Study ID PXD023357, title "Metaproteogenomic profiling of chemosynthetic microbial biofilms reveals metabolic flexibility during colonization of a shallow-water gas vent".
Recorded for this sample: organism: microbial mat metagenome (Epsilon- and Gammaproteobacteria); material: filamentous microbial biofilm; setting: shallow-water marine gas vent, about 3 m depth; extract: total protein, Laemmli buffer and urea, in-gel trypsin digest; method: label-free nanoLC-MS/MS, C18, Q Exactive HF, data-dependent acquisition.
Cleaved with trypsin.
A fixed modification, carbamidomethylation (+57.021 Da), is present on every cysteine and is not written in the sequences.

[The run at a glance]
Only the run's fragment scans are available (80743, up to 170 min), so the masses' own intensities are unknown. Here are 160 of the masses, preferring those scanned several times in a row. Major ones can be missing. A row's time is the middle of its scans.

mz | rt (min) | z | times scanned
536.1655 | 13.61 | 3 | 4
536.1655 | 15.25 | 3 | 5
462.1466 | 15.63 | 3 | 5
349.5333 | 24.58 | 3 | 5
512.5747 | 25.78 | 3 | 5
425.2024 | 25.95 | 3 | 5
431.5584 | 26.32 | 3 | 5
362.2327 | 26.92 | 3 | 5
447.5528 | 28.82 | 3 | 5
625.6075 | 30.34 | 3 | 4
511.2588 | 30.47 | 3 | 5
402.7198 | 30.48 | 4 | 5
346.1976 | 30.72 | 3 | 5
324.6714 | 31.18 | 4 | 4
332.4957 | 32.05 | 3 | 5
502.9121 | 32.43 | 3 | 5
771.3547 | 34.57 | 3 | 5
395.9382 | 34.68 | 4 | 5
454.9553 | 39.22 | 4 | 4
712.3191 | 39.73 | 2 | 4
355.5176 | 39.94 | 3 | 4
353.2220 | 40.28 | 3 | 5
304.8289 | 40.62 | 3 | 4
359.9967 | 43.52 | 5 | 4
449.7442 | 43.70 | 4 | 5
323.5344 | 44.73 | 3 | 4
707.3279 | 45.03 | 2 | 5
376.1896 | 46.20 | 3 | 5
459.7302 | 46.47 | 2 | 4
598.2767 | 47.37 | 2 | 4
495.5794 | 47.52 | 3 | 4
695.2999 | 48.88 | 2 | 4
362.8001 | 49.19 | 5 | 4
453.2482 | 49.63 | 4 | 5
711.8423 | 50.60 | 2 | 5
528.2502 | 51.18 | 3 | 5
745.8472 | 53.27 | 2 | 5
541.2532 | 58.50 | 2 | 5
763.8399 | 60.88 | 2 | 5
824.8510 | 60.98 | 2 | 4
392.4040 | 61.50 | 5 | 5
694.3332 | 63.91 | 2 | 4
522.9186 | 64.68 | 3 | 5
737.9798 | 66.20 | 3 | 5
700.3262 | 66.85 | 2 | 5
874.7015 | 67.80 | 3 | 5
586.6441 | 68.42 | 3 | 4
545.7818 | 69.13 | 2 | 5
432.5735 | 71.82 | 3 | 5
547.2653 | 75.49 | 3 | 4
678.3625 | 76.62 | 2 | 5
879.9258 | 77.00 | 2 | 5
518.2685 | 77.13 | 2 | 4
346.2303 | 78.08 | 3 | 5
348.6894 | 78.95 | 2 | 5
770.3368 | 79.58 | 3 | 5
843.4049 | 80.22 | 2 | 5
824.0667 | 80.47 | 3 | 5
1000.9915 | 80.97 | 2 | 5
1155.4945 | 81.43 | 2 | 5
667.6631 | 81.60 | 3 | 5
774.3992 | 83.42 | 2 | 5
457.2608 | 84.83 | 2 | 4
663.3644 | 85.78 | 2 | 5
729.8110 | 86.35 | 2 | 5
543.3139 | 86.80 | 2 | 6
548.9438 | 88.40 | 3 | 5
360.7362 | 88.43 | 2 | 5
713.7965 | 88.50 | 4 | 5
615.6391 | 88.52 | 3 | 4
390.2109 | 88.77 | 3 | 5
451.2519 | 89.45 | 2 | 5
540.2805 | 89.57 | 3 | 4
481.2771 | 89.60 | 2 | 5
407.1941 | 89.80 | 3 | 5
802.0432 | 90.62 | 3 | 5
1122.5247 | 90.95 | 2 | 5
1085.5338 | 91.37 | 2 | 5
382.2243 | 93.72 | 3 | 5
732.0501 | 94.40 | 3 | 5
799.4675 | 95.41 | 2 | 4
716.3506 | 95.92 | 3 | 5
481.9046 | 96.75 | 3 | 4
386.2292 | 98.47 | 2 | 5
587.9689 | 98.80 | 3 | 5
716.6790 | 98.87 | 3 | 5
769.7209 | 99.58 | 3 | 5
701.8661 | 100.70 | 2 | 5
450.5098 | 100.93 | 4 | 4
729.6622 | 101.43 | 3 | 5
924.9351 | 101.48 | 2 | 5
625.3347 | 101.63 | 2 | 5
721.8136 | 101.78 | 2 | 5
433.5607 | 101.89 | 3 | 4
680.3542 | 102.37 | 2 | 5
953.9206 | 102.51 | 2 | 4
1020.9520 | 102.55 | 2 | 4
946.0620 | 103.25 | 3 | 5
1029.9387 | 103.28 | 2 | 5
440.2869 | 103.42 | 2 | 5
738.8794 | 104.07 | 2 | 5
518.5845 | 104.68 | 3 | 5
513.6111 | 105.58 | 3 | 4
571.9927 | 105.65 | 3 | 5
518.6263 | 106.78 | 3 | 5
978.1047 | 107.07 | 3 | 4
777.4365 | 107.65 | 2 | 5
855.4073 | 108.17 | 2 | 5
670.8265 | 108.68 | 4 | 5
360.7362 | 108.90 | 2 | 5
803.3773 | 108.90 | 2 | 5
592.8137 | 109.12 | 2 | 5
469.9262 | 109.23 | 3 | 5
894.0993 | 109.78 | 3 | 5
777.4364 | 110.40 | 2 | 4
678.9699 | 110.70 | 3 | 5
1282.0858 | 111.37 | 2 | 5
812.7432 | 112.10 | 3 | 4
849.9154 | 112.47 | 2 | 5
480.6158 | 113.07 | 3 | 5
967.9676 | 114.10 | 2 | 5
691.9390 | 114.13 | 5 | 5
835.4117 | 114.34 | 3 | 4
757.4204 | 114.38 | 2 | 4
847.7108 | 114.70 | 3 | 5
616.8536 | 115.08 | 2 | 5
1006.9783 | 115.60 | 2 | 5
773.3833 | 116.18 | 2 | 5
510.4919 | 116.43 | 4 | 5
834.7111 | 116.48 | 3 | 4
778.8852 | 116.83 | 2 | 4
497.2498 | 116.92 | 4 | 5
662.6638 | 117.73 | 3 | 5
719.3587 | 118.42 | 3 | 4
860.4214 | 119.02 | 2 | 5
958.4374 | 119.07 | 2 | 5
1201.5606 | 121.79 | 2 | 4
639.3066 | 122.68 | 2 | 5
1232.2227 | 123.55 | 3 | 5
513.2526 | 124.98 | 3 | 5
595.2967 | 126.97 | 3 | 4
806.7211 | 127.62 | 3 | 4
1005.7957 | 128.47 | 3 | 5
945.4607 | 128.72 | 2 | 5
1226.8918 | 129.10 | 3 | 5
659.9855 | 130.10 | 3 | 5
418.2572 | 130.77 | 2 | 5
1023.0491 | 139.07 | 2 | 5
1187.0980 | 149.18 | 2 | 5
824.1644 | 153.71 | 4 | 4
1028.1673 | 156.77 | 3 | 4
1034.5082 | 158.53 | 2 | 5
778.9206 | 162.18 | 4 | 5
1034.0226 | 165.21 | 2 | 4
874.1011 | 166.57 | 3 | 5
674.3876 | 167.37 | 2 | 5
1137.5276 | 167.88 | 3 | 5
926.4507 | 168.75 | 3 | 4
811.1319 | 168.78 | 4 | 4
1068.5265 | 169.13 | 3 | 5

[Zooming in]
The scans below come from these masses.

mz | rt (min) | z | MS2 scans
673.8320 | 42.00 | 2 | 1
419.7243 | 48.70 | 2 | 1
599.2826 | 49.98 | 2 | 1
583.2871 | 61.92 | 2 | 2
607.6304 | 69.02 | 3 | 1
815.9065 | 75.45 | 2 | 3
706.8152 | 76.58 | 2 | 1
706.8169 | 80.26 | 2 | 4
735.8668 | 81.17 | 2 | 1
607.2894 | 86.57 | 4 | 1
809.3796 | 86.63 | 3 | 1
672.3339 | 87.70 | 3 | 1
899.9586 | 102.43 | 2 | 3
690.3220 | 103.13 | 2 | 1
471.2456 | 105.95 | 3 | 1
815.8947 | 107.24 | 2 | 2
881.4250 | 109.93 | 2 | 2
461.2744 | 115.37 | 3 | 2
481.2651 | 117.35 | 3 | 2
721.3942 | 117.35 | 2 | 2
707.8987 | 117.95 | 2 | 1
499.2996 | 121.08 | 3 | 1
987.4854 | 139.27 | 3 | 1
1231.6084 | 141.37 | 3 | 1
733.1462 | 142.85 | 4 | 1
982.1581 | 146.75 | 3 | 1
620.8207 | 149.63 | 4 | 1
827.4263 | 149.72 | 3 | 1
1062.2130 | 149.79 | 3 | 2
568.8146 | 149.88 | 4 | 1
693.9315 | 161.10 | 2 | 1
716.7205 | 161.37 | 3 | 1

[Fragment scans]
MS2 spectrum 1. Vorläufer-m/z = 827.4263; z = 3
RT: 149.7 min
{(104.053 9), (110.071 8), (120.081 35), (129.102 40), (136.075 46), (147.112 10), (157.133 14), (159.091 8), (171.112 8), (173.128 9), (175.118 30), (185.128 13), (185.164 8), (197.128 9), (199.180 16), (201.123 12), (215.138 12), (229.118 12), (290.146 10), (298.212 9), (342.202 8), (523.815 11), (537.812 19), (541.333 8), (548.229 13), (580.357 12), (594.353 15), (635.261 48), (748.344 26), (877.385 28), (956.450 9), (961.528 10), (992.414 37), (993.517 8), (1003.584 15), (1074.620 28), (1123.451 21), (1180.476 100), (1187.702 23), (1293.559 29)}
Annotation: 104.05 Imm-M; 136.08 Imm-Y; 157.13 int(IA-CO); 171.11 int(LG); 173.13 int(LS-CO); 175.12 y1; 185.13 int(IA); 201.12 int(LS); 229.12 int(DI); 290.15 y2; 298.21 int(IIA); 342.20 int(DII); 537.81 b9^2+; 548.23 y4; 594.35 b10^2+; 635.26 y5; 748.34 y6; 877.39 y7; 992.41 y8; 1003.58 b8; 1074.62 b9; 1123.45 y9; 1180.48 y10; 1187.70 b10; 1293.56 y11
Leading candidate: YKELKDIIAILGMDELSEEDR 98%

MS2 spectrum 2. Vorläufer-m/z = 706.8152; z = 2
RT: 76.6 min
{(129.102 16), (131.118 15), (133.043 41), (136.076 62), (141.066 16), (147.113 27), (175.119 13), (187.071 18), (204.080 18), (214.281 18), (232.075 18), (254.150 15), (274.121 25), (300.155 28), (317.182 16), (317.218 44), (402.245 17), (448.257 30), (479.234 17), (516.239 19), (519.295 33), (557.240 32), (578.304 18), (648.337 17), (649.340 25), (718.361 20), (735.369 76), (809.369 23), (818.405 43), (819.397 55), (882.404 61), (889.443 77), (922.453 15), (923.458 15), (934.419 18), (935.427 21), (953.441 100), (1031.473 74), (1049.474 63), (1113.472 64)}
Annotation: 129.10 y1-H2O; 133.04 Imm-C(cam); 147.11 y1; 187.07 b2; 300.16 b3; 317.22 y3; 557.24 y10^2+; 735.37 y7; 818.41 y8-CH4SO; 882.40 y8; 889.44 y9-CH4SO; 935.43 y9-H2O; 953.44 y9; 1049.47 y10-CH4SO; 1113.47 y10
Leading candidate: ADICAM(ox)AEAM(ox)GLK 99%

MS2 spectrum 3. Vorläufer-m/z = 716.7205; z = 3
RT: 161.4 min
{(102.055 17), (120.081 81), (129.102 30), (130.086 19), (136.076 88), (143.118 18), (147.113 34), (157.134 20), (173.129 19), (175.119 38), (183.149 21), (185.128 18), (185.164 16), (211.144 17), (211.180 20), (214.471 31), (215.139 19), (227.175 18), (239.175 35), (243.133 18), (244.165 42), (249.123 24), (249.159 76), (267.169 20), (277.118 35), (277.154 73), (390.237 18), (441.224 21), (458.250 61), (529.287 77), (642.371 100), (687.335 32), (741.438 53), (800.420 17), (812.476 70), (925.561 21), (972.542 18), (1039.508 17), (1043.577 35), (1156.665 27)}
Annotation: -
Leading candidate: no reliable match

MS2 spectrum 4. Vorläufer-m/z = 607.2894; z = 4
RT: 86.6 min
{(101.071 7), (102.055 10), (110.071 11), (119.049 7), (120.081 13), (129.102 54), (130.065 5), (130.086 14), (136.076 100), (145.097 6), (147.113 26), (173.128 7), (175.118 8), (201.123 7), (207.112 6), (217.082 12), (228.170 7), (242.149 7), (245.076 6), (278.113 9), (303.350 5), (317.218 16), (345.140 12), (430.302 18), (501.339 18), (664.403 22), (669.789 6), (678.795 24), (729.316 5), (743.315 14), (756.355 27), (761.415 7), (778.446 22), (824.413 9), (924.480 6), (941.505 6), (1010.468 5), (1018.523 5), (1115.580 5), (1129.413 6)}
Annotation: 102.06 Imm-E; 110.07 Imm-H; 129.10 y1-H2O; 130.09 y1-NH3; 136.08 Imm-Y; 147.11 y1; 217.08 int(DE-CO); 228.17 b2; 242.15 int(ALG); 245.08 int(DE); 278.11 int(YN); 317.22 y3; 430.30 y4; 501.34 y5; 664.40 y6; 669.79 b13-H2O^2+; 678.80 b13^2+; 743.32 b14^2+; 761.42 y7-NH3; 778.45 y7; 824.41 b7; 924.48 y8-NH3; 941.51 y8; 1010.47 b9
Leading candidate: VKIEGHCDASGSDEYNYALGLK 99%

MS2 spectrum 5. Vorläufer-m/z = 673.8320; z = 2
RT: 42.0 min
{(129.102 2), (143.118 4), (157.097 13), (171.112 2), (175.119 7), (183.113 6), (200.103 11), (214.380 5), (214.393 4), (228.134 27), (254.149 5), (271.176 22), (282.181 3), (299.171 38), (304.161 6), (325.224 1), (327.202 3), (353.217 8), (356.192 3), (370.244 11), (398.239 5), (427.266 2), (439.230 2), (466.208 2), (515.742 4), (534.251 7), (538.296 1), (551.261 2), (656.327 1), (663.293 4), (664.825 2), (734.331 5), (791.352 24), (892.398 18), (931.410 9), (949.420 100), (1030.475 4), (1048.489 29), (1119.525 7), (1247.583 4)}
Annotation: -
Leading candidate: no reliable match

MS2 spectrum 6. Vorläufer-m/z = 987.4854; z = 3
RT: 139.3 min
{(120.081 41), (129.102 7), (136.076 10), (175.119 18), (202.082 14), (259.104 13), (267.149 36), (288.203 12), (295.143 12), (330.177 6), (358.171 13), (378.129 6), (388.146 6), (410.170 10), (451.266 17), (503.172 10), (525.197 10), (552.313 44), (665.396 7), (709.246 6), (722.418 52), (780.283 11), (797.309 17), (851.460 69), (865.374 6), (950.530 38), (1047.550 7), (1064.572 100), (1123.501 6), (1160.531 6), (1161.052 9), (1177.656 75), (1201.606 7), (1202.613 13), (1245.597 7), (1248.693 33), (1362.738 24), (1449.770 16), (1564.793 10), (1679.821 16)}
Annotation: 129.10 y1-H2O; 136.08 Imm-Y; 202.08 b2; 259.10 b3; 330.18 a4; 358.17 b4; 722.42 b8-H2O; 851.46 b9-H2O; 1160.53 y22^2+; 1245.60 y24^2+
Leading candidate: NSGVIAVVEGTGDHPCEYM(ox)TGGIVAILGK 60%

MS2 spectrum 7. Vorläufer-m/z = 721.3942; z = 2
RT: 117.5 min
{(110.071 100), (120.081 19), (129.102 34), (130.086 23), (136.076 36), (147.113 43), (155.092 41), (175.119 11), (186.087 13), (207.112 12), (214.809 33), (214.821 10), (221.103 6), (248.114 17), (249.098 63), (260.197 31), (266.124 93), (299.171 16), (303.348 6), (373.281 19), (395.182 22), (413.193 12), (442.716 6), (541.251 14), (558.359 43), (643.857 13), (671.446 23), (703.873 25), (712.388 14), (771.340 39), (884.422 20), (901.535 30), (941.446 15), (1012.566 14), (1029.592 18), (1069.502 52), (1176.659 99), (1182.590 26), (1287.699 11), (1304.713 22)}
Annotation: 110.07 Imm-H; 120.08 Imm-F; 129.10 y1-H2O; 130.09 y1-NH3; 147.11 y1; 186.09 int(GQ); 248.11 b2-H2O; 249.10 b2-NH3; 260.20 y2; 266.12 b2; 299.17 int(IGQ); 373.28 y3; 395.18 b3-H2O; 413.19 b3; 442.72 b7^2+; 541.25 b4; 558.36 y5; 643.86 y11-H2O^2+; 671.45 y6; 712.39 precursor-H2O^2+; 771.34 b6; 884.42 b7; 901.54 y8; 941.45 b8; 1012.57 y9-NH3; 1029.59 y9; 1069.50 b9; 1176.66 y10; 1182.59 b10; 1287.70 y11-NH3; 1304.71 y11
Leading candidate: HQFQTEIGQLLK 99%

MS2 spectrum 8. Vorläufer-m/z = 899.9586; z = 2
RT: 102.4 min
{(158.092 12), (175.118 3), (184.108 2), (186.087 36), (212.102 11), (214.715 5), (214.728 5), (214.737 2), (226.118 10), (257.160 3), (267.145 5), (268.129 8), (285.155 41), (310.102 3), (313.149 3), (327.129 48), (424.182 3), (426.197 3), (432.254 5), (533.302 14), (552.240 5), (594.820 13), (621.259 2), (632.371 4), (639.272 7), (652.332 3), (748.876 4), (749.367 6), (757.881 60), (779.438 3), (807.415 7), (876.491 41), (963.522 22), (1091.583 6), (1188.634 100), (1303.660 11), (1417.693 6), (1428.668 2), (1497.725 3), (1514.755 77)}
Annotation: 158.09 a2; 175.12 y1; 184.11 int(PN-CO); 186.09 b2; 212.10 int(PN); 226.12 int(PQ); 257.16 a3; 267.15 b3-H2O; 268.13 b3-NH3; 285.16 b3; 313.15 int(PQS); 327.13 int(PND); 424.18 int(PNDP); 426.20 int(VPND); 432.25 y4; 533.30 y5; 552.24 int(PNDPQ); 594.82 y11^2+; 632.37 y6; 639.27 int(PNDPQS); 652.33 y12^2+; 748.88 y14-H2O^2+; 749.37 y14-NH3^2+; 757.88 y14^2+; 779.44 y7; 807.42 y15^2+; 876.49 y8; 963.52 y9; 1091.58 y10; 1188.63 y11; 1303.66 y12; 1417.69 y13; 1497.73 y14-NH3; 1514.76 y14
Leading candidate: NAVPNDPQSPFVTSGIR 99%

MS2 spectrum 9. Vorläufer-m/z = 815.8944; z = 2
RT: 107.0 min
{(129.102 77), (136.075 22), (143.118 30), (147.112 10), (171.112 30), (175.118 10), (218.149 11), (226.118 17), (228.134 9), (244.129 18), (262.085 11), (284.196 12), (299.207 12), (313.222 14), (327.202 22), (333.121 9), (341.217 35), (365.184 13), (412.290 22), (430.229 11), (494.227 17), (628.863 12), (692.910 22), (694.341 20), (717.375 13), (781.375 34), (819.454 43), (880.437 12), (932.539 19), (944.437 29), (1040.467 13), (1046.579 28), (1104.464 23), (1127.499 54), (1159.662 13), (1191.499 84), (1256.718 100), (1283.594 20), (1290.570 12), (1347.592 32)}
Annotation: 129.10 y1-H2O; 136.08 Imm-Y; 143.12 a2; 147.11 y1; 171.11 b2; 218.15 y2; 226.12 int(GVS-H2O); 244.13 int(GVS); 284.20 b3; 313.22 a4; 341.22 b4; 365.18 y3; 430.23 y4-CH4SO; 494.23 y4; 694.34 y6; 717.38 y7-CH4SO; 781.38 y7; 880.44 y8-CH4SO; 944.44 y8; 1040.47 y9-CH4SO; 1104.46 y9; 1127.50 y10-CH4SO; 1191.50 y10; 1283.59 y12-CH4SO; 1290.57 y11; 1347.59 y12
Leading candidate: GIIGVSCYSSIEM(ox)AK 99%
Probably mixed in: MDKPLNITTIETVR (2+), giving 175.12 y1; 819.45 y7; 932.54 y8; 1046.58 y9; 1159.66 y10; 1256.72 y11

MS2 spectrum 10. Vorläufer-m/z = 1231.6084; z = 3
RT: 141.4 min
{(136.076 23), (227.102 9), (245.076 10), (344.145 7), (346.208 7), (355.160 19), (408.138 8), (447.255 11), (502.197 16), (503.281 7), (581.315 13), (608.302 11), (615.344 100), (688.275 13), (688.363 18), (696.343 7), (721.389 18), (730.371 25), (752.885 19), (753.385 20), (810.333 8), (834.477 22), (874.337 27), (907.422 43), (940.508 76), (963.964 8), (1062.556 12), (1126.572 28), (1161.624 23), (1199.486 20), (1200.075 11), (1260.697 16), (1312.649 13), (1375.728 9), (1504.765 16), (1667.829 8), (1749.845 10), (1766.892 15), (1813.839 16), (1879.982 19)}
Annotation: 136.08 Imm-Y; 346.21 y3; 355.16 int(PEQ); 502.20 int(PEQM(ox)); 581.32 b11^2+; 608.30 b5; 688.28 int(PEQM(ox)W); 721.39 b6; 834.48 b7; 1062.56 b10; 1161.62 b11; 1260.70 b12
Leading candidate: IIDEHIIGGNVVEEYVIPEQM(ox)WGEPIDPASQAK 55%

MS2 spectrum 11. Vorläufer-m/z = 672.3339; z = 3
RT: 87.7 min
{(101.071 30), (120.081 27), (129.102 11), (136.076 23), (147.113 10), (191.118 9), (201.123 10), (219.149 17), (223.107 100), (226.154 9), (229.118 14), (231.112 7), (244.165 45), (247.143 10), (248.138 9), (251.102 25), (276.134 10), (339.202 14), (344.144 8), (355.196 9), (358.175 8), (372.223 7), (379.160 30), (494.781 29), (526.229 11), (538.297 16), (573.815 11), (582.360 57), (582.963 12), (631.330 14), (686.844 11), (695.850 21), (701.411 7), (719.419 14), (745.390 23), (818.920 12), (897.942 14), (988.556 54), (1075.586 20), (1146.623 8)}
Annotation: 101.07 Imm-Q; 120.08 Imm-F; 129.10 y1-H2O; 136.08 Imm-Y; 147.11 y1; 201.12 int(VE-CO); 219.15 int(FV-CO); 223.11 a2; 226.15 y2-H2O; 229.12 int(VE); 244.17 y2; 247.14 int(FV); 248.14 int(QF-CO); 251.10 b2; 276.13 int(QF); 339.20 int(PIQ); 344.14 int(VED); 355.20 y3-NH3; 372.22 y3; 379.16 b3; 494.78 y9^2+; 526.23 b4; 538.30 y10^2+; 573.82 y11^2+; 582.36 y5; 631.33 y12^2+; 686.84 y13-H2O^2+; 695.85 y13^2+; 719.42 y6; 745.39 y14^2+; 818.92 y15^2+; 988.56 y9; 1075.59 y10; 1146.62 y11
Leading candidate: SYQFVEDASPTAHPIQPK 99%

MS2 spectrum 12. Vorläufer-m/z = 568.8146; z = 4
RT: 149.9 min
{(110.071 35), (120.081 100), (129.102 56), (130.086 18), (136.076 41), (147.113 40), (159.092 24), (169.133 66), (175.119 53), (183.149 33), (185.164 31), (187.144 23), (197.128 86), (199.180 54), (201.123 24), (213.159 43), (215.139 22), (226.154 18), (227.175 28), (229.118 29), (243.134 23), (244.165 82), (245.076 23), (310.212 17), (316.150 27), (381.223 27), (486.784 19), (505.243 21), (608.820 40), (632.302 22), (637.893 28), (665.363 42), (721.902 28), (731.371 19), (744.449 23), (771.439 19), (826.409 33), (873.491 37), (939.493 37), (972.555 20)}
Annotation: 110.07 Imm-H; 120.08 Imm-F; 129.10 y1-H2O; 130.09 y1-NH3; 147.11 y1; 185.16 int(VL-CO); 199.18 int(LI-CO); 201.12 int(ID-CO); 213.16 int(VL); 215.14 int(EL-CO); 226.15 y2-H2O; 227.18 int(LI); 229.12 int(ID); 243.13 int(EL); 244.17 y2; 245.08 int(DE); 381.22 y3; 486.78 y8^2+; 608.82 y10^2+; 632.30 b6; 665.36 y11^2+; 721.90 y12^2+; 731.37 b7; 744.45 y6; 771.44 y13^2+; 873.49 y7; 972.56 y8
Leading candidate: IADFQGVVLIDEVELHLHPK 99%

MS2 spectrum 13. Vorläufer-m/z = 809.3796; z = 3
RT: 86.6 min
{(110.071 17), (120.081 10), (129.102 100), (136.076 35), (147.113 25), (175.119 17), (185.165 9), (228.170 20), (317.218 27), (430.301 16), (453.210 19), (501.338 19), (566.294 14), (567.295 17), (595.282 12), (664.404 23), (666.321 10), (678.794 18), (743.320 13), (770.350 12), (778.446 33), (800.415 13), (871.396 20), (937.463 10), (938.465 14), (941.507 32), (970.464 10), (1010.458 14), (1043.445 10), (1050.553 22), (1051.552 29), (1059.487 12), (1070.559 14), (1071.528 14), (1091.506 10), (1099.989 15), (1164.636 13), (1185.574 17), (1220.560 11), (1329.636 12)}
Same neutral mass as scan 4, at another charge and at about the same time. Recurring here: scan 4's b14^2+, y1, y3, y4, y5, y6, y7 and y8.
Annotation: 110.07 Imm-H; 129.10 y1-H2O; 136.08 Imm-Y; 147.11 y1; 228.17 b2; 317.22 y3; 430.30 y4; 501.34 y5; 664.40 y6; 678.79 b13^2+; 743.32 b14^2+; 778.45 y7; 941.51 y8; 1010.46 b9; 1043.45 y19^2+; 1070.56 y9; 1099.99 y20^2+; 1185.57 y10; 1329.64 y12
Leading candidate: VKIEGHCDASGSDEYNYALGLK 99%

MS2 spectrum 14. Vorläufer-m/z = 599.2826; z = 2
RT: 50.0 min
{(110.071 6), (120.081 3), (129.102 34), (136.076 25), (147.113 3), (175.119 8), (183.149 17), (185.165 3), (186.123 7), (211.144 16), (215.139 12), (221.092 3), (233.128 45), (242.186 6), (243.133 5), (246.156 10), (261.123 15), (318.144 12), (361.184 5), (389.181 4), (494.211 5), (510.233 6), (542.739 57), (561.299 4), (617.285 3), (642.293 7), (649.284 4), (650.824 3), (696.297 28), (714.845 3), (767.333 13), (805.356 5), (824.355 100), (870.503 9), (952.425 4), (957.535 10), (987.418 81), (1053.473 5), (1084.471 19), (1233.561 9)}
Annotation: 136.08 Imm-Y; 175.12 y1; 183.15 a2; 211.14 b2; 221.09 int(YG); 233.13 int(PY-CO); 261.12 int(PY); 318.14 int(PYG); 389.18 int(PYGA); 494.21 y9^2+; 510.23 y4; 542.74 y10^2+; 696.30 y6; 767.33 y7; 824.36 y8; 987.42 y9; 1084.47 y10
Leading candidate: IPYGAGEM(diox)ATR 85%

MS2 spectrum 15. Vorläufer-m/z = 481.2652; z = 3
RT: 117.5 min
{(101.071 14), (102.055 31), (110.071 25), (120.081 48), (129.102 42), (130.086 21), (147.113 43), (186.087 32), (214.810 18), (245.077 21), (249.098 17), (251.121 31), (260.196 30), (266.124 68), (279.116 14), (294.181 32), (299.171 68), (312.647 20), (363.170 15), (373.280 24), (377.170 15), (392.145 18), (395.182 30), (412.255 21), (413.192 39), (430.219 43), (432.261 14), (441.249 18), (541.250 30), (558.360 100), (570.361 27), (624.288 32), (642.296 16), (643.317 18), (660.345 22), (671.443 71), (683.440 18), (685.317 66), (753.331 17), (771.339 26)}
The same neutral mass as scan 7, in a different charge state and at about the same time. Recurring here: that scan's b3, b4, b6, y1, y2, y3, y5 and y6.
Annotation: 101.07 Imm-Q; 102.06 Imm-E; 110.07 Imm-H; 120.08 Imm-F; 129.10 y1-H2O; 130.09 y1-NH3; 147.11 y1; 186.09 int(GQ); 249.10 b2-NH3; 260.20 y2; 266.12 b2; 299.17 int(IGQ); 312.65 b5-H2O^2+; 373.28 y3; 377.17 b6-H2O^2+; 395.18 b3-H2O; 412.26 int(IGQL); 413.19 b3; 541.25 b4; 558.36 y5; 624.29 b5-H2O; 642.30 b5; 671.44 y6; 753.33 b6-H2O; 771.34 b6
Leading candidate: HQFQTEIGQLLK 99%

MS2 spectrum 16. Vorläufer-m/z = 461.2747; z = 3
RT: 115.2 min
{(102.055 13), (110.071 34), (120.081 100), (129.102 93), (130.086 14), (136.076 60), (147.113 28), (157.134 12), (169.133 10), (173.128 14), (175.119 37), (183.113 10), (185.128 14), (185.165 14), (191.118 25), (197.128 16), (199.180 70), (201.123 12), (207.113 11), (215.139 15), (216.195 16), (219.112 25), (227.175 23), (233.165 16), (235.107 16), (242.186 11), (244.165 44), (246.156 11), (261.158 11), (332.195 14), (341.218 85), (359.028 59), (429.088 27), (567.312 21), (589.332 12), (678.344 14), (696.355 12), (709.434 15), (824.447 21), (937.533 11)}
Annotation: 102.06 Imm-E; 120.08 Imm-F; 129.10 y1-H2O; 130.09 y1-NH3; 147.11 y1; 157.13 int(LA-CO); 185.13 int(LA); 191.12 int(AF-CO); 199.18 a2; 219.11 int(AF); 227.18 b2; 233.17 int(FL-CO); 242.19 int(LK); 244.17 y2; 261.16 int(FL); 332.20 int(LAF); 341.22 y3; 567.31 y5; 678.34 y6-H2O; 696.36 y6; 824.45 y7; 937.53 y8
Leading candidate: LLAFLKEPEPPK 99%

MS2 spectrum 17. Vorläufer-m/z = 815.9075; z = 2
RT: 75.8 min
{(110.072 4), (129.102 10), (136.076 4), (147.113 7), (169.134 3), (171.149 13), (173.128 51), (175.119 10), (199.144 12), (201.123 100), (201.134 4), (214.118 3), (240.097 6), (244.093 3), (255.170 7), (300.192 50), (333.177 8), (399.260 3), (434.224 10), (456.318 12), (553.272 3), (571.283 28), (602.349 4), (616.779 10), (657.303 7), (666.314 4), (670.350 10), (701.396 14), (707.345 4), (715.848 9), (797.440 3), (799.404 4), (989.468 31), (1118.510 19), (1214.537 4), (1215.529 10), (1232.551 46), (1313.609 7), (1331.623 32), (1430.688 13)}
Annotation: 110.07 Imm-H; 129.10 y1-H2O; 147.11 y1; 171.15 int(VV-CO); 173.13 a2; 199.14 int(VV); 201.12 b2; 214.12 int(VN); 244.09 int(NE); 300.19 b3; 333.18 y3; 399.26 b4; 434.22 y4; 553.27 y5-H2O; 571.28 y5; 616.78 y11^2+; 657.30 y12-H2O^2+; 666.31 y12^2+; 670.35 y6; 715.85 y13^2+; 799.40 y7-H2O; 989.47 y9; 1118.51 y10; 1214.54 y11-H2O; 1215.53 y11-NH3; 1232.55 y11; 1313.61 y12-H2O; 1331.62 y12; 1430.69 y13
Leading candidate: TVVVNEGDFVHTGEK 99%

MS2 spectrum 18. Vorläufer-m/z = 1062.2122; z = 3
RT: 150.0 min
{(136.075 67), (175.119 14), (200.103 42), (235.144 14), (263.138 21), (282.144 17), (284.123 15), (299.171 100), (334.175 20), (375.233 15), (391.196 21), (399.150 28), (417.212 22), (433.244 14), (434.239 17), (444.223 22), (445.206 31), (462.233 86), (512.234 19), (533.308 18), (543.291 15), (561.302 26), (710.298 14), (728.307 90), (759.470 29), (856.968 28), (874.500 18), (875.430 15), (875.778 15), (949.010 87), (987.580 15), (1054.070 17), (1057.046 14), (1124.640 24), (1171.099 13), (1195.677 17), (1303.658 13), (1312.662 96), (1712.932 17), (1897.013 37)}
Annotation: 136.08 Imm-Y; 175.12 y1; 200.10 b2; 235.14 int(VY-CO); 263.14 int(VY); 282.14 b3-NH3; 284.12 int(PAD); 299.17 b3; 334.18 int(AVY); 375.23 y3; 399.15 int(PADD); 433.24 int(AVYV); 434.24 a4; 444.22 b4-H2O; 445.21 b4-NH3; 462.23 b4; 512.23 int(PADDL); 533.31 a5; 543.29 b5-H2O; 561.30 b5; 759.47 y7; 856.97 y16^2+; 874.50 y8; 949.01 y18^2+; 987.58 y9; 1057.05 y20^2+; 1124.64 y10; 1171.10 y22^2+; 1195.68 y11; 1303.66 y25-H2O^2+; 1312.66 y25^2+; 1712.93 y16; 1897.01 y18
Leading candidate: QAVYVPADDLTDPSPATTFAHLDATLVLSR 99%

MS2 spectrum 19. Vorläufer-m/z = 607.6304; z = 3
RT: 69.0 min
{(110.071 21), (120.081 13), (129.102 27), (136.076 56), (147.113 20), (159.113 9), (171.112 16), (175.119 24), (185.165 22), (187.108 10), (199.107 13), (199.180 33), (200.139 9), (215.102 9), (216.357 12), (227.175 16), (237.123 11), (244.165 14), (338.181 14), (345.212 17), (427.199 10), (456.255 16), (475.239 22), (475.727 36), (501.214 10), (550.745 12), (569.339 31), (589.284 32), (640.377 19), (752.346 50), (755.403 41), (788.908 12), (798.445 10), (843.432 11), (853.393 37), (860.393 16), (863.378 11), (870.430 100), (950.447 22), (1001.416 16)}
Annotation: 110.07 Imm-H; 136.08 Imm-Y; 171.11 int(PT-CO); 175.12 y1; 199.11 int(PT); 338.18 y2; 427.20 y6^2+; 456.26 b4; 475.24 y3; 475.73 y7^2+; 569.34 b5; 589.28 y4; 640.38 b6; 752.35 y5; 755.40 b7; 853.39 y6; 870.43 b8; 950.45 y7
Leading candidate: DRLALADDPTYNHYR with an M+1 precursor 99%

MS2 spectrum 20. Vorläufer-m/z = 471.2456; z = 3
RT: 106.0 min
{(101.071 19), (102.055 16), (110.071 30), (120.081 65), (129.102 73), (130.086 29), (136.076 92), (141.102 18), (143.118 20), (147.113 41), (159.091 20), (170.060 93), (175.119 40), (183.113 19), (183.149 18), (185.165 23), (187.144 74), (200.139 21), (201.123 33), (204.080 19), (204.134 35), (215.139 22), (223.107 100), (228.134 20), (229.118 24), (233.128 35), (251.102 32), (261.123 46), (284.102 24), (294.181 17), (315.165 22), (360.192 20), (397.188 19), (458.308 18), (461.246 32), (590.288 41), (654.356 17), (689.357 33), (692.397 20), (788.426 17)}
Annotation: 101.07 Imm-Q; 102.06 Imm-E; 136.08 Imm-Y; 175.12 y1; 223.11 a2; 251.10 b2; 360.19 int(PYV); 590.29 y5; 689.36 y6; 788.43 y7
Leading candidate: SYIPYVVEQTGR 99%

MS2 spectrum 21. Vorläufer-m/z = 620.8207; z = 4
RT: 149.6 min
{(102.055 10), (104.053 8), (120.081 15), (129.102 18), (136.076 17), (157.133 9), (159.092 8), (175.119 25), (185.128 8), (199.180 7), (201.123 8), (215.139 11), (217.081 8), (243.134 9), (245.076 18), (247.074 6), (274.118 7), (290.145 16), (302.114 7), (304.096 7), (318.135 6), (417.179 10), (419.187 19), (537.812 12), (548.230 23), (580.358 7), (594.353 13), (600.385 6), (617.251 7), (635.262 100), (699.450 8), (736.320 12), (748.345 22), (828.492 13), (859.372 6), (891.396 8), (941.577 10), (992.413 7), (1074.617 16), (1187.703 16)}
The same neutral mass as scan 1, in a different charge state and at about the same time. Shared peaks include that scan's b10, b10^2+, y1, y2, y4, y5, y6 and y8.
Annotation: 102.06 Imm-E; 104.05 Imm-M; 136.08 Imm-Y; 157.13 int(IA-CO); 175.12 y1; 185.13 int(IA); 201.12 int(LS); 215.14 int(EL-CO); 217.08 int(SE); 243.13 int(EL); 245.08 int(DE); 247.07 int(MD); 290.15 y2; 304.10 int(GMD); 318.14 y5^2+; 417.18 int(LGMD); 419.19 y3; 537.81 b9^2+; 548.23 y4; 594.35 b10^2+; 617.25 y5-H2O; 635.26 y5; 748.35 y6; 859.37 y7-H2O; 992.41 y8; 1074.62 b9; 1187.70 b10
Leading candidate: YKELKDIIAILGMDELSEEDR 90%

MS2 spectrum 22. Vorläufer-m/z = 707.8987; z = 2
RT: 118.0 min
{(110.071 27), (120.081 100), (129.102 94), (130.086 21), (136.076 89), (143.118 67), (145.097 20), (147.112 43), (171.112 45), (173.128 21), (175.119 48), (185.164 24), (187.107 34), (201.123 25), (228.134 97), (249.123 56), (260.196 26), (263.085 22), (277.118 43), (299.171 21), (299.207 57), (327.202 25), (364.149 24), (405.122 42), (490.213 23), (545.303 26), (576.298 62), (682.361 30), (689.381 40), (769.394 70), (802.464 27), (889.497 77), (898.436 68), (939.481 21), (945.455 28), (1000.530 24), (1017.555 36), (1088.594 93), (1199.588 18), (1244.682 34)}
Annotation: 129.10 y1-H2O; 130.09 y1-NH3; 143.12 a2; 147.11 y1; 171.11 b2; 173.13 int(SL-CO); 201.12 int(SL); 228.13 b3; 260.20 y2; 299.17 int(VAQ); 299.21 a4; 327.20 b4; 576.30 y5; 689.38 y6; 802.46 y7; 889.50 y8; 1000.53 y9-NH3; 1017.56 y9; 1088.59 y10; 1244.68 y12
Leading candidate: AVGVAQSLISNDLK 99%

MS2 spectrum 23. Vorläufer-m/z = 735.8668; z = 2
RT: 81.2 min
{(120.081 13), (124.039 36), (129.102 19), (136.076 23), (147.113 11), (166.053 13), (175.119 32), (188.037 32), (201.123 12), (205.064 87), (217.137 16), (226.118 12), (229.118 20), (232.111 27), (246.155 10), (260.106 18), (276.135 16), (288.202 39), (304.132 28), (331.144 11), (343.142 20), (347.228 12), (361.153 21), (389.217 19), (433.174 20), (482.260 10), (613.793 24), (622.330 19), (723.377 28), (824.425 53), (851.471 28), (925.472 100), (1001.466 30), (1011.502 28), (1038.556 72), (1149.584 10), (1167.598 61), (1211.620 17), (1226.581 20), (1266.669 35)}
Annotation: 136.08 Imm-Y; 175.12 y1; 201.12 int(VE-CO); 205.06 b2; 229.12 int(VE); 246.16 y2; 276.14 a3; 304.13 b3; 433.17 b4; 482.26 b5-CH4SO; 622.33 y5; 723.38 y6; 824.43 y7; 925.47 y8; 1038.56 y9; 1149.58 y10-H2O; 1167.60 y10; 1266.67 y11
Leading candidate: GM(ox)VELTTTYNVAR 99%

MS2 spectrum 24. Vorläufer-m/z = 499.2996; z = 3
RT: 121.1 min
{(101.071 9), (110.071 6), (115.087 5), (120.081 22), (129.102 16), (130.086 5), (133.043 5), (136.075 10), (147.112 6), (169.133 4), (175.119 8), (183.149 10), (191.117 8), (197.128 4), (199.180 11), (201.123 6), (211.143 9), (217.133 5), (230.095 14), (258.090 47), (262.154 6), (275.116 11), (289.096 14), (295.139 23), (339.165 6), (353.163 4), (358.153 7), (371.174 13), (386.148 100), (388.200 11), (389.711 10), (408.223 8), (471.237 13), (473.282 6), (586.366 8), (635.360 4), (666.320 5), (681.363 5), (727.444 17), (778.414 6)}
Annotation: 175.12 y1; 199.18 a2; 635.36 y12^2+; 727.44 y7
Leading candidate: LLDLGEKPALLGTR 60%

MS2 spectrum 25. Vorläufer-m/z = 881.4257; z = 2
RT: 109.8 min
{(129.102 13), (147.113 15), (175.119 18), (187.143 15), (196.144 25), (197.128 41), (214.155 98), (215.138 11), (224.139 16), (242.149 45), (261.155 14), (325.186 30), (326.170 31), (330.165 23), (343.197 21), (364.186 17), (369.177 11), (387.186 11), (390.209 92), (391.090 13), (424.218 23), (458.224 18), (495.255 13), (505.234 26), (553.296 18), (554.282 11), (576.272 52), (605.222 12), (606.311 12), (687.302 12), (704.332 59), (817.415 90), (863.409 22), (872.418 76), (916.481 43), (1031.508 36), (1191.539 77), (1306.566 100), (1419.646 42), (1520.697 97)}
Annotation: 175.12 y1; 187.14 int(IT-CO); 197.13 int(IT-H2O); 214.16 a2; 215.14 int(IT); 224.14 b2-H2O; 242.15 b2; 325.19 b3-H2O; 326.17 b3-NH3; 330.17 int(TLD); 343.20 b3; 390.21 y4; 391.09 int(DCD); 505.23 y5; 553.30 b5-H2O; 554.28 b5-NH3; 576.27 y6; 687.30 y7-NH3; 704.33 y7; 817.42 y8; 872.42 precursor-H2O^2+; 916.48 y9; 1031.51 y10; 1191.54 y11; 1306.57 y12; 1419.65 y13; 1520.70 y14
Leading candidate: QITLDCDVLQADGGTR 99%

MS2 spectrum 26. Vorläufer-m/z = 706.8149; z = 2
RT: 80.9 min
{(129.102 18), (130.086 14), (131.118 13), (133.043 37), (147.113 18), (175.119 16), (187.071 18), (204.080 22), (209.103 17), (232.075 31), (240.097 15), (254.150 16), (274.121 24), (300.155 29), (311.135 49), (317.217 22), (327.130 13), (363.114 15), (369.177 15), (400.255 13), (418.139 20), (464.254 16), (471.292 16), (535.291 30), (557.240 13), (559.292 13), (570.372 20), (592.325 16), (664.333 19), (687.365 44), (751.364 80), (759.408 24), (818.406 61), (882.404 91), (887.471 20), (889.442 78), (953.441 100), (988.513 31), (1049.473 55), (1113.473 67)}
The same precursor as scan 2, but 4 min later. Shared peaks include scan 2's b2, b3, y1, y3, y8, y9, y10 and y10^2+.
Annotation: 129.10 y1-H2O; 130.09 y1-NH3; 133.04 Imm-C(cam); 147.11 y1; 187.07 b2; 300.16 b3; 317.22 y3; 400.26 y4-CH4SO; 464.25 y4; 471.29 y5-CH4SO; 535.29 y5; 557.24 y10^2+; 664.33 y6; 818.41 y8-CH4SO; 882.40 y8; 889.44 y9-CH4SO; 953.44 y9; 1049.47 y10-CH4SO; 1113.47 y10
Leading candidate: ADICAM(ox)AEAM(ox)GLK 99%

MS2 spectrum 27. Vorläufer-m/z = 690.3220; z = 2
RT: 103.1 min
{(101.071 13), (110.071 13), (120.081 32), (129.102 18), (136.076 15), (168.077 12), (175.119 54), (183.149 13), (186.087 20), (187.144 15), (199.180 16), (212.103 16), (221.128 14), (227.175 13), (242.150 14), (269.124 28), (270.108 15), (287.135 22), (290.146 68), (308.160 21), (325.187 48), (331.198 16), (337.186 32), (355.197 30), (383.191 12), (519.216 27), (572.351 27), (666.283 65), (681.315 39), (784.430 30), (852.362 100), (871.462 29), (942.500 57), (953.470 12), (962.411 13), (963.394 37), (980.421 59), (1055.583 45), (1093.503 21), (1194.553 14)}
Annotation: 101.07 a1; 120.08 Imm-F; 168.08 b2-H2O; 175.12 y1; 186.09 b2; 242.15 int(IQ); 269.12 b3-H2O; 270.11 b3-NH3; 287.14 b3; 290.15 y2; 383.19 b4-NH3; 519.22 y4; 666.28 y5; 681.32 precursor-H2O^2+; 852.36 y6; 962.41 y7-H2O; 963.39 y7-NH3; 980.42 y7; 1093.50 y8; 1194.55 y9
Leading candidate: QGTIQWFNDDR 99%
Probably mixed in: NPIIASPDIGGVAR (2+), giving 212.10 b2; 325.19 b3; 572.35 y6; 784.43 y8; 871.46 y9; 942.50 y10; 1055.58 y11

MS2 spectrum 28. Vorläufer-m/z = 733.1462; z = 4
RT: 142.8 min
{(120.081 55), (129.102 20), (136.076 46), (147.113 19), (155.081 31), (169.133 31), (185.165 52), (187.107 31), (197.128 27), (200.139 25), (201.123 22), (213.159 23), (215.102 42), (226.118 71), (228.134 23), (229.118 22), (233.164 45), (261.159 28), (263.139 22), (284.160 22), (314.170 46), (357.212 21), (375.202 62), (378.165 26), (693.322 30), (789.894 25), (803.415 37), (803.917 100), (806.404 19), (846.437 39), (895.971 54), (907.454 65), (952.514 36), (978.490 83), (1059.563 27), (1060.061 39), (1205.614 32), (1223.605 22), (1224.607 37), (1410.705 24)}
Annotation: 129.10 y1-H2O; 147.11 y1; 155.08 b2-H2O; 226.12 b3-H2O; 228.13 int(AGV); 314.17 int(VDV); 357.21 b4; 789.89 y15^2+; 846.44 y16^2+; 895.97 y17^2+; 952.51 y18^2+; 1059.56 y20^2+; 1060.06 y20^2+ isotope
Leading candidate: ATALVEAGVDVIVLDSAHGHSQGIIDTLK 90%

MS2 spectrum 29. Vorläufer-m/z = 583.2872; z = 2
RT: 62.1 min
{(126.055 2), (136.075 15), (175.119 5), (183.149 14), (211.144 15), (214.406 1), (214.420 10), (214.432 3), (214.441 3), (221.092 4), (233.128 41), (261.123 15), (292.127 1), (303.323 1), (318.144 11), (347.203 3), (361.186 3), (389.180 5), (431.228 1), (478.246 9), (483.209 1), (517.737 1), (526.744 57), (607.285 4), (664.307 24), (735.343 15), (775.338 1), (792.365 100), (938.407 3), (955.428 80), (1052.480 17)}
Compared with scan 14, the neutral mass is about 31.99 Da lighter. The peaks in common include that scan's b2 and y1. Shifted by that mass: scan 14's y4 to 478.25, y6 to 664.31, y7 to 735.34, y8 to 792.37, y9 to 955.43.
Annotation: 136.08 Imm-Y; 175.12 y1; 183.15 a2; 211.14 b2; 221.09 int(YG); 233.13 int(PY-CO); 261.12 int(PY); 292.13 int(YGA); 318.14 int(PYG); 347.20 y3; 389.18 int(PYGA); 431.23 b4; 478.25 y4; 517.74 y10-H2O^2+; 526.74 y10^2+; 607.29 y5; 664.31 y6; 735.34 y7; 775.34 y8-NH3; 792.37 y8; 938.41 y9-NH3; 955.43 y9; 1052.48 y10
Leading candidate: IPYGAGEMATR 99%

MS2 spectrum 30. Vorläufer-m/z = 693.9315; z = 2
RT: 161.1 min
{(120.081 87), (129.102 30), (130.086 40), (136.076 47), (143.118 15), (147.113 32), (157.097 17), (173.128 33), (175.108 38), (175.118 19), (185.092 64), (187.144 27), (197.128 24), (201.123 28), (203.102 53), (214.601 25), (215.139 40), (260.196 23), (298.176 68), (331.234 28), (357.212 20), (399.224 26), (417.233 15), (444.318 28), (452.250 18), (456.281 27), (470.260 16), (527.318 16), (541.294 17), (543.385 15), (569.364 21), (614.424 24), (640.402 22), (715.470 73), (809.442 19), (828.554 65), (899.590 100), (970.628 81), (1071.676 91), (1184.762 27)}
Annotation: 129.10 y1-H2O; 130.09 y1-NH3; 147.11 y1; 175.11 a2; 185.09 b2-H2O; 187.14 int(TL-CO); 197.13 int(TL-H2O); 203.10 b2; 215.14 int(TL); 260.20 y2; 298.18 b3-H2O; 331.23 y3; 357.21 int(LTAA); 399.22 b4-H2O; 417.23 b4; 444.32 y4; 470.26 b5-H2O; 541.29 b6-H2O; 543.39 y5; 614.42 y6; 715.47 y7; 828.55 y8; 899.59 y9; 970.63 y10; 1071.68 y11; 1184.76 y12
Leading candidate: TTLTAAITAVLALK 99%

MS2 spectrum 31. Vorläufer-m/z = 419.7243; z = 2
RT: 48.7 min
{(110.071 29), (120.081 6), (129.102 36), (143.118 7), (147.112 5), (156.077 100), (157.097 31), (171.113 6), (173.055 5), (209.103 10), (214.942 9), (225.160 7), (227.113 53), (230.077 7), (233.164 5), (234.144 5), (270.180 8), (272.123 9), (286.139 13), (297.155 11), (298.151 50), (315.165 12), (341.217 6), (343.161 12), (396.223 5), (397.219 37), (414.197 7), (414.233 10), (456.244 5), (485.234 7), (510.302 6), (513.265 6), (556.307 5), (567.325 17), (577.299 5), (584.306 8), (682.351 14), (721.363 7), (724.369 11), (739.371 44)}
Annotation: 110.07 Imm-H; 129.10 a2; 143.12 int(GL-CO); 156.08 y1; 157.10 b2; 171.11 int(GL); 173.06 int(GD); 209.10 y2-H2O; 227.11 y2; 230.08 int(GDG); 270.18 int(GLV); 272.12 b3; 286.14 int(DGL); 298.15 y3; 341.22 int(GLVA); 343.16 int(GDGL); 397.22 y4; 510.30 y5; 567.33 y6; 682.35 y7; 721.36 y8-H2O; 739.37 y8
Leading candidate: VGDGLVAAH 70%; VGDGIVAAH 30%
The sequence fits with Ile and with Leu.

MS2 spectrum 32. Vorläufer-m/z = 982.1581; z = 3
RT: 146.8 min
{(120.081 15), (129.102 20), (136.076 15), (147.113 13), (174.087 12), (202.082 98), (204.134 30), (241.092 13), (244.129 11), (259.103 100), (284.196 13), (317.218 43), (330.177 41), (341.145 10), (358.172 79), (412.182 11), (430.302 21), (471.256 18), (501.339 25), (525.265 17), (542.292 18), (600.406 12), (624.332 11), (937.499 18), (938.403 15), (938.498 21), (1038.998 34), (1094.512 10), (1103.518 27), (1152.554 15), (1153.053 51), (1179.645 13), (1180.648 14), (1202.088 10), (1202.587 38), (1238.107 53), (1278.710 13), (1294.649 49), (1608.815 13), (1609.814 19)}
Annotation: 129.10 y1-H2O; 136.08 Imm-Y; 147.11 y1; 174.09 a2; 202.08 b2; 204.13 y2; 241.09 b3-H2O; 244.13 int(SGV); 259.10 b3; 284.20 int(VIA); 317.22 y3; 330.18 a4; 341.15 b4-NH3; 358.17 b4; 430.30 y4; 471.26 b5; 501.34 y5; 525.27 b6-NH3; 542.29 b6; 600.41 y6; 624.33 b7-NH3; 1094.51 y21-NH3^2+; 1152.55 y22^2+; 1202.09 y23^2+; 1608.82 y15; 1609.81 y15 isotope
Leading candidate: NSGVIAVVEGTGDHPCEYMTGGIVAILGK 90%

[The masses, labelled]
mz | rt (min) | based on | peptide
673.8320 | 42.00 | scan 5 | unlabelled
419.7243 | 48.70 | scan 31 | VGDGLVAAH (I or L uncertain)
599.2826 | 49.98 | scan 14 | IPYGAGEM(diox)ATR
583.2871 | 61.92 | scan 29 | IPYGAGEMATR
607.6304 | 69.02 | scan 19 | DRLALADDPTYNHYR with an M+1 precursor
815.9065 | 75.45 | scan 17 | TVVVNEGDFVHTGEK
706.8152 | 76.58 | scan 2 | ADICAM(ox)AEAM(ox)GLK
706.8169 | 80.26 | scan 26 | ADICAM(ox)AEAM(ox)GLK
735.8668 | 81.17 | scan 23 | GM(ox)VELTTTYNVAR
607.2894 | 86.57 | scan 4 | VKIEGHCDASGSDEYNYALGLK
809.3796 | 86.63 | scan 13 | VKIEGHCDASGSDEYNYALGLK
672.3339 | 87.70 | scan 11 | SYQFVEDASPTAHPIQPK
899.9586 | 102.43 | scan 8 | NAVPNDPQSPFVTSGIR
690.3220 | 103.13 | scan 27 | QGTIQWFNDDR
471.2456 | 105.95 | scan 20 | SYIPYVVEQTGR
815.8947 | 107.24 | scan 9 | GIIGVSCYSSIEM(ox)AK
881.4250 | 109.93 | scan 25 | QITLDCDVLQADGGTR
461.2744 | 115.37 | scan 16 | LLAFLKEPEPPK
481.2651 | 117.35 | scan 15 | HQFQTEIGQLLK
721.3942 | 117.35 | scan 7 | HQFQTEIGQLLK
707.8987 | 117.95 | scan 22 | AVGVAQSLISNDLK
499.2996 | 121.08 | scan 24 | LLDLGEKPALLGTR (uncertain)
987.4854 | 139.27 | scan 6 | NSGVIAVVEGTGDHPCEYM(ox)TGGIVAILGK (uncertain)
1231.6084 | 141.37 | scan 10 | IIDEHIIGGNVVEEYVIPEQM(ox)WGEPIDPASQAK (uncertain)
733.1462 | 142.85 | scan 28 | ATALVEAGVDVIVLDSAHGHSQGIIDTLK
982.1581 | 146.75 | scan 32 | NSGVIAVVEGTGDHPCEYMTGGIVAILGK
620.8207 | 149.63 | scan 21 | YKELKDIIAILGMDELSEEDR
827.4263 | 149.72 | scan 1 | YKELKDIIAILGMDELSEEDR
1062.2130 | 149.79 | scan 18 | QAVYVPADDLTDPSPATTFAHLDATLVLSR
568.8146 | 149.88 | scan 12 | IADFQGVVLIDEVELHLHPK
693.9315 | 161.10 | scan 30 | TTLTAAITAVLALK
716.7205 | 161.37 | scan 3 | unlabelled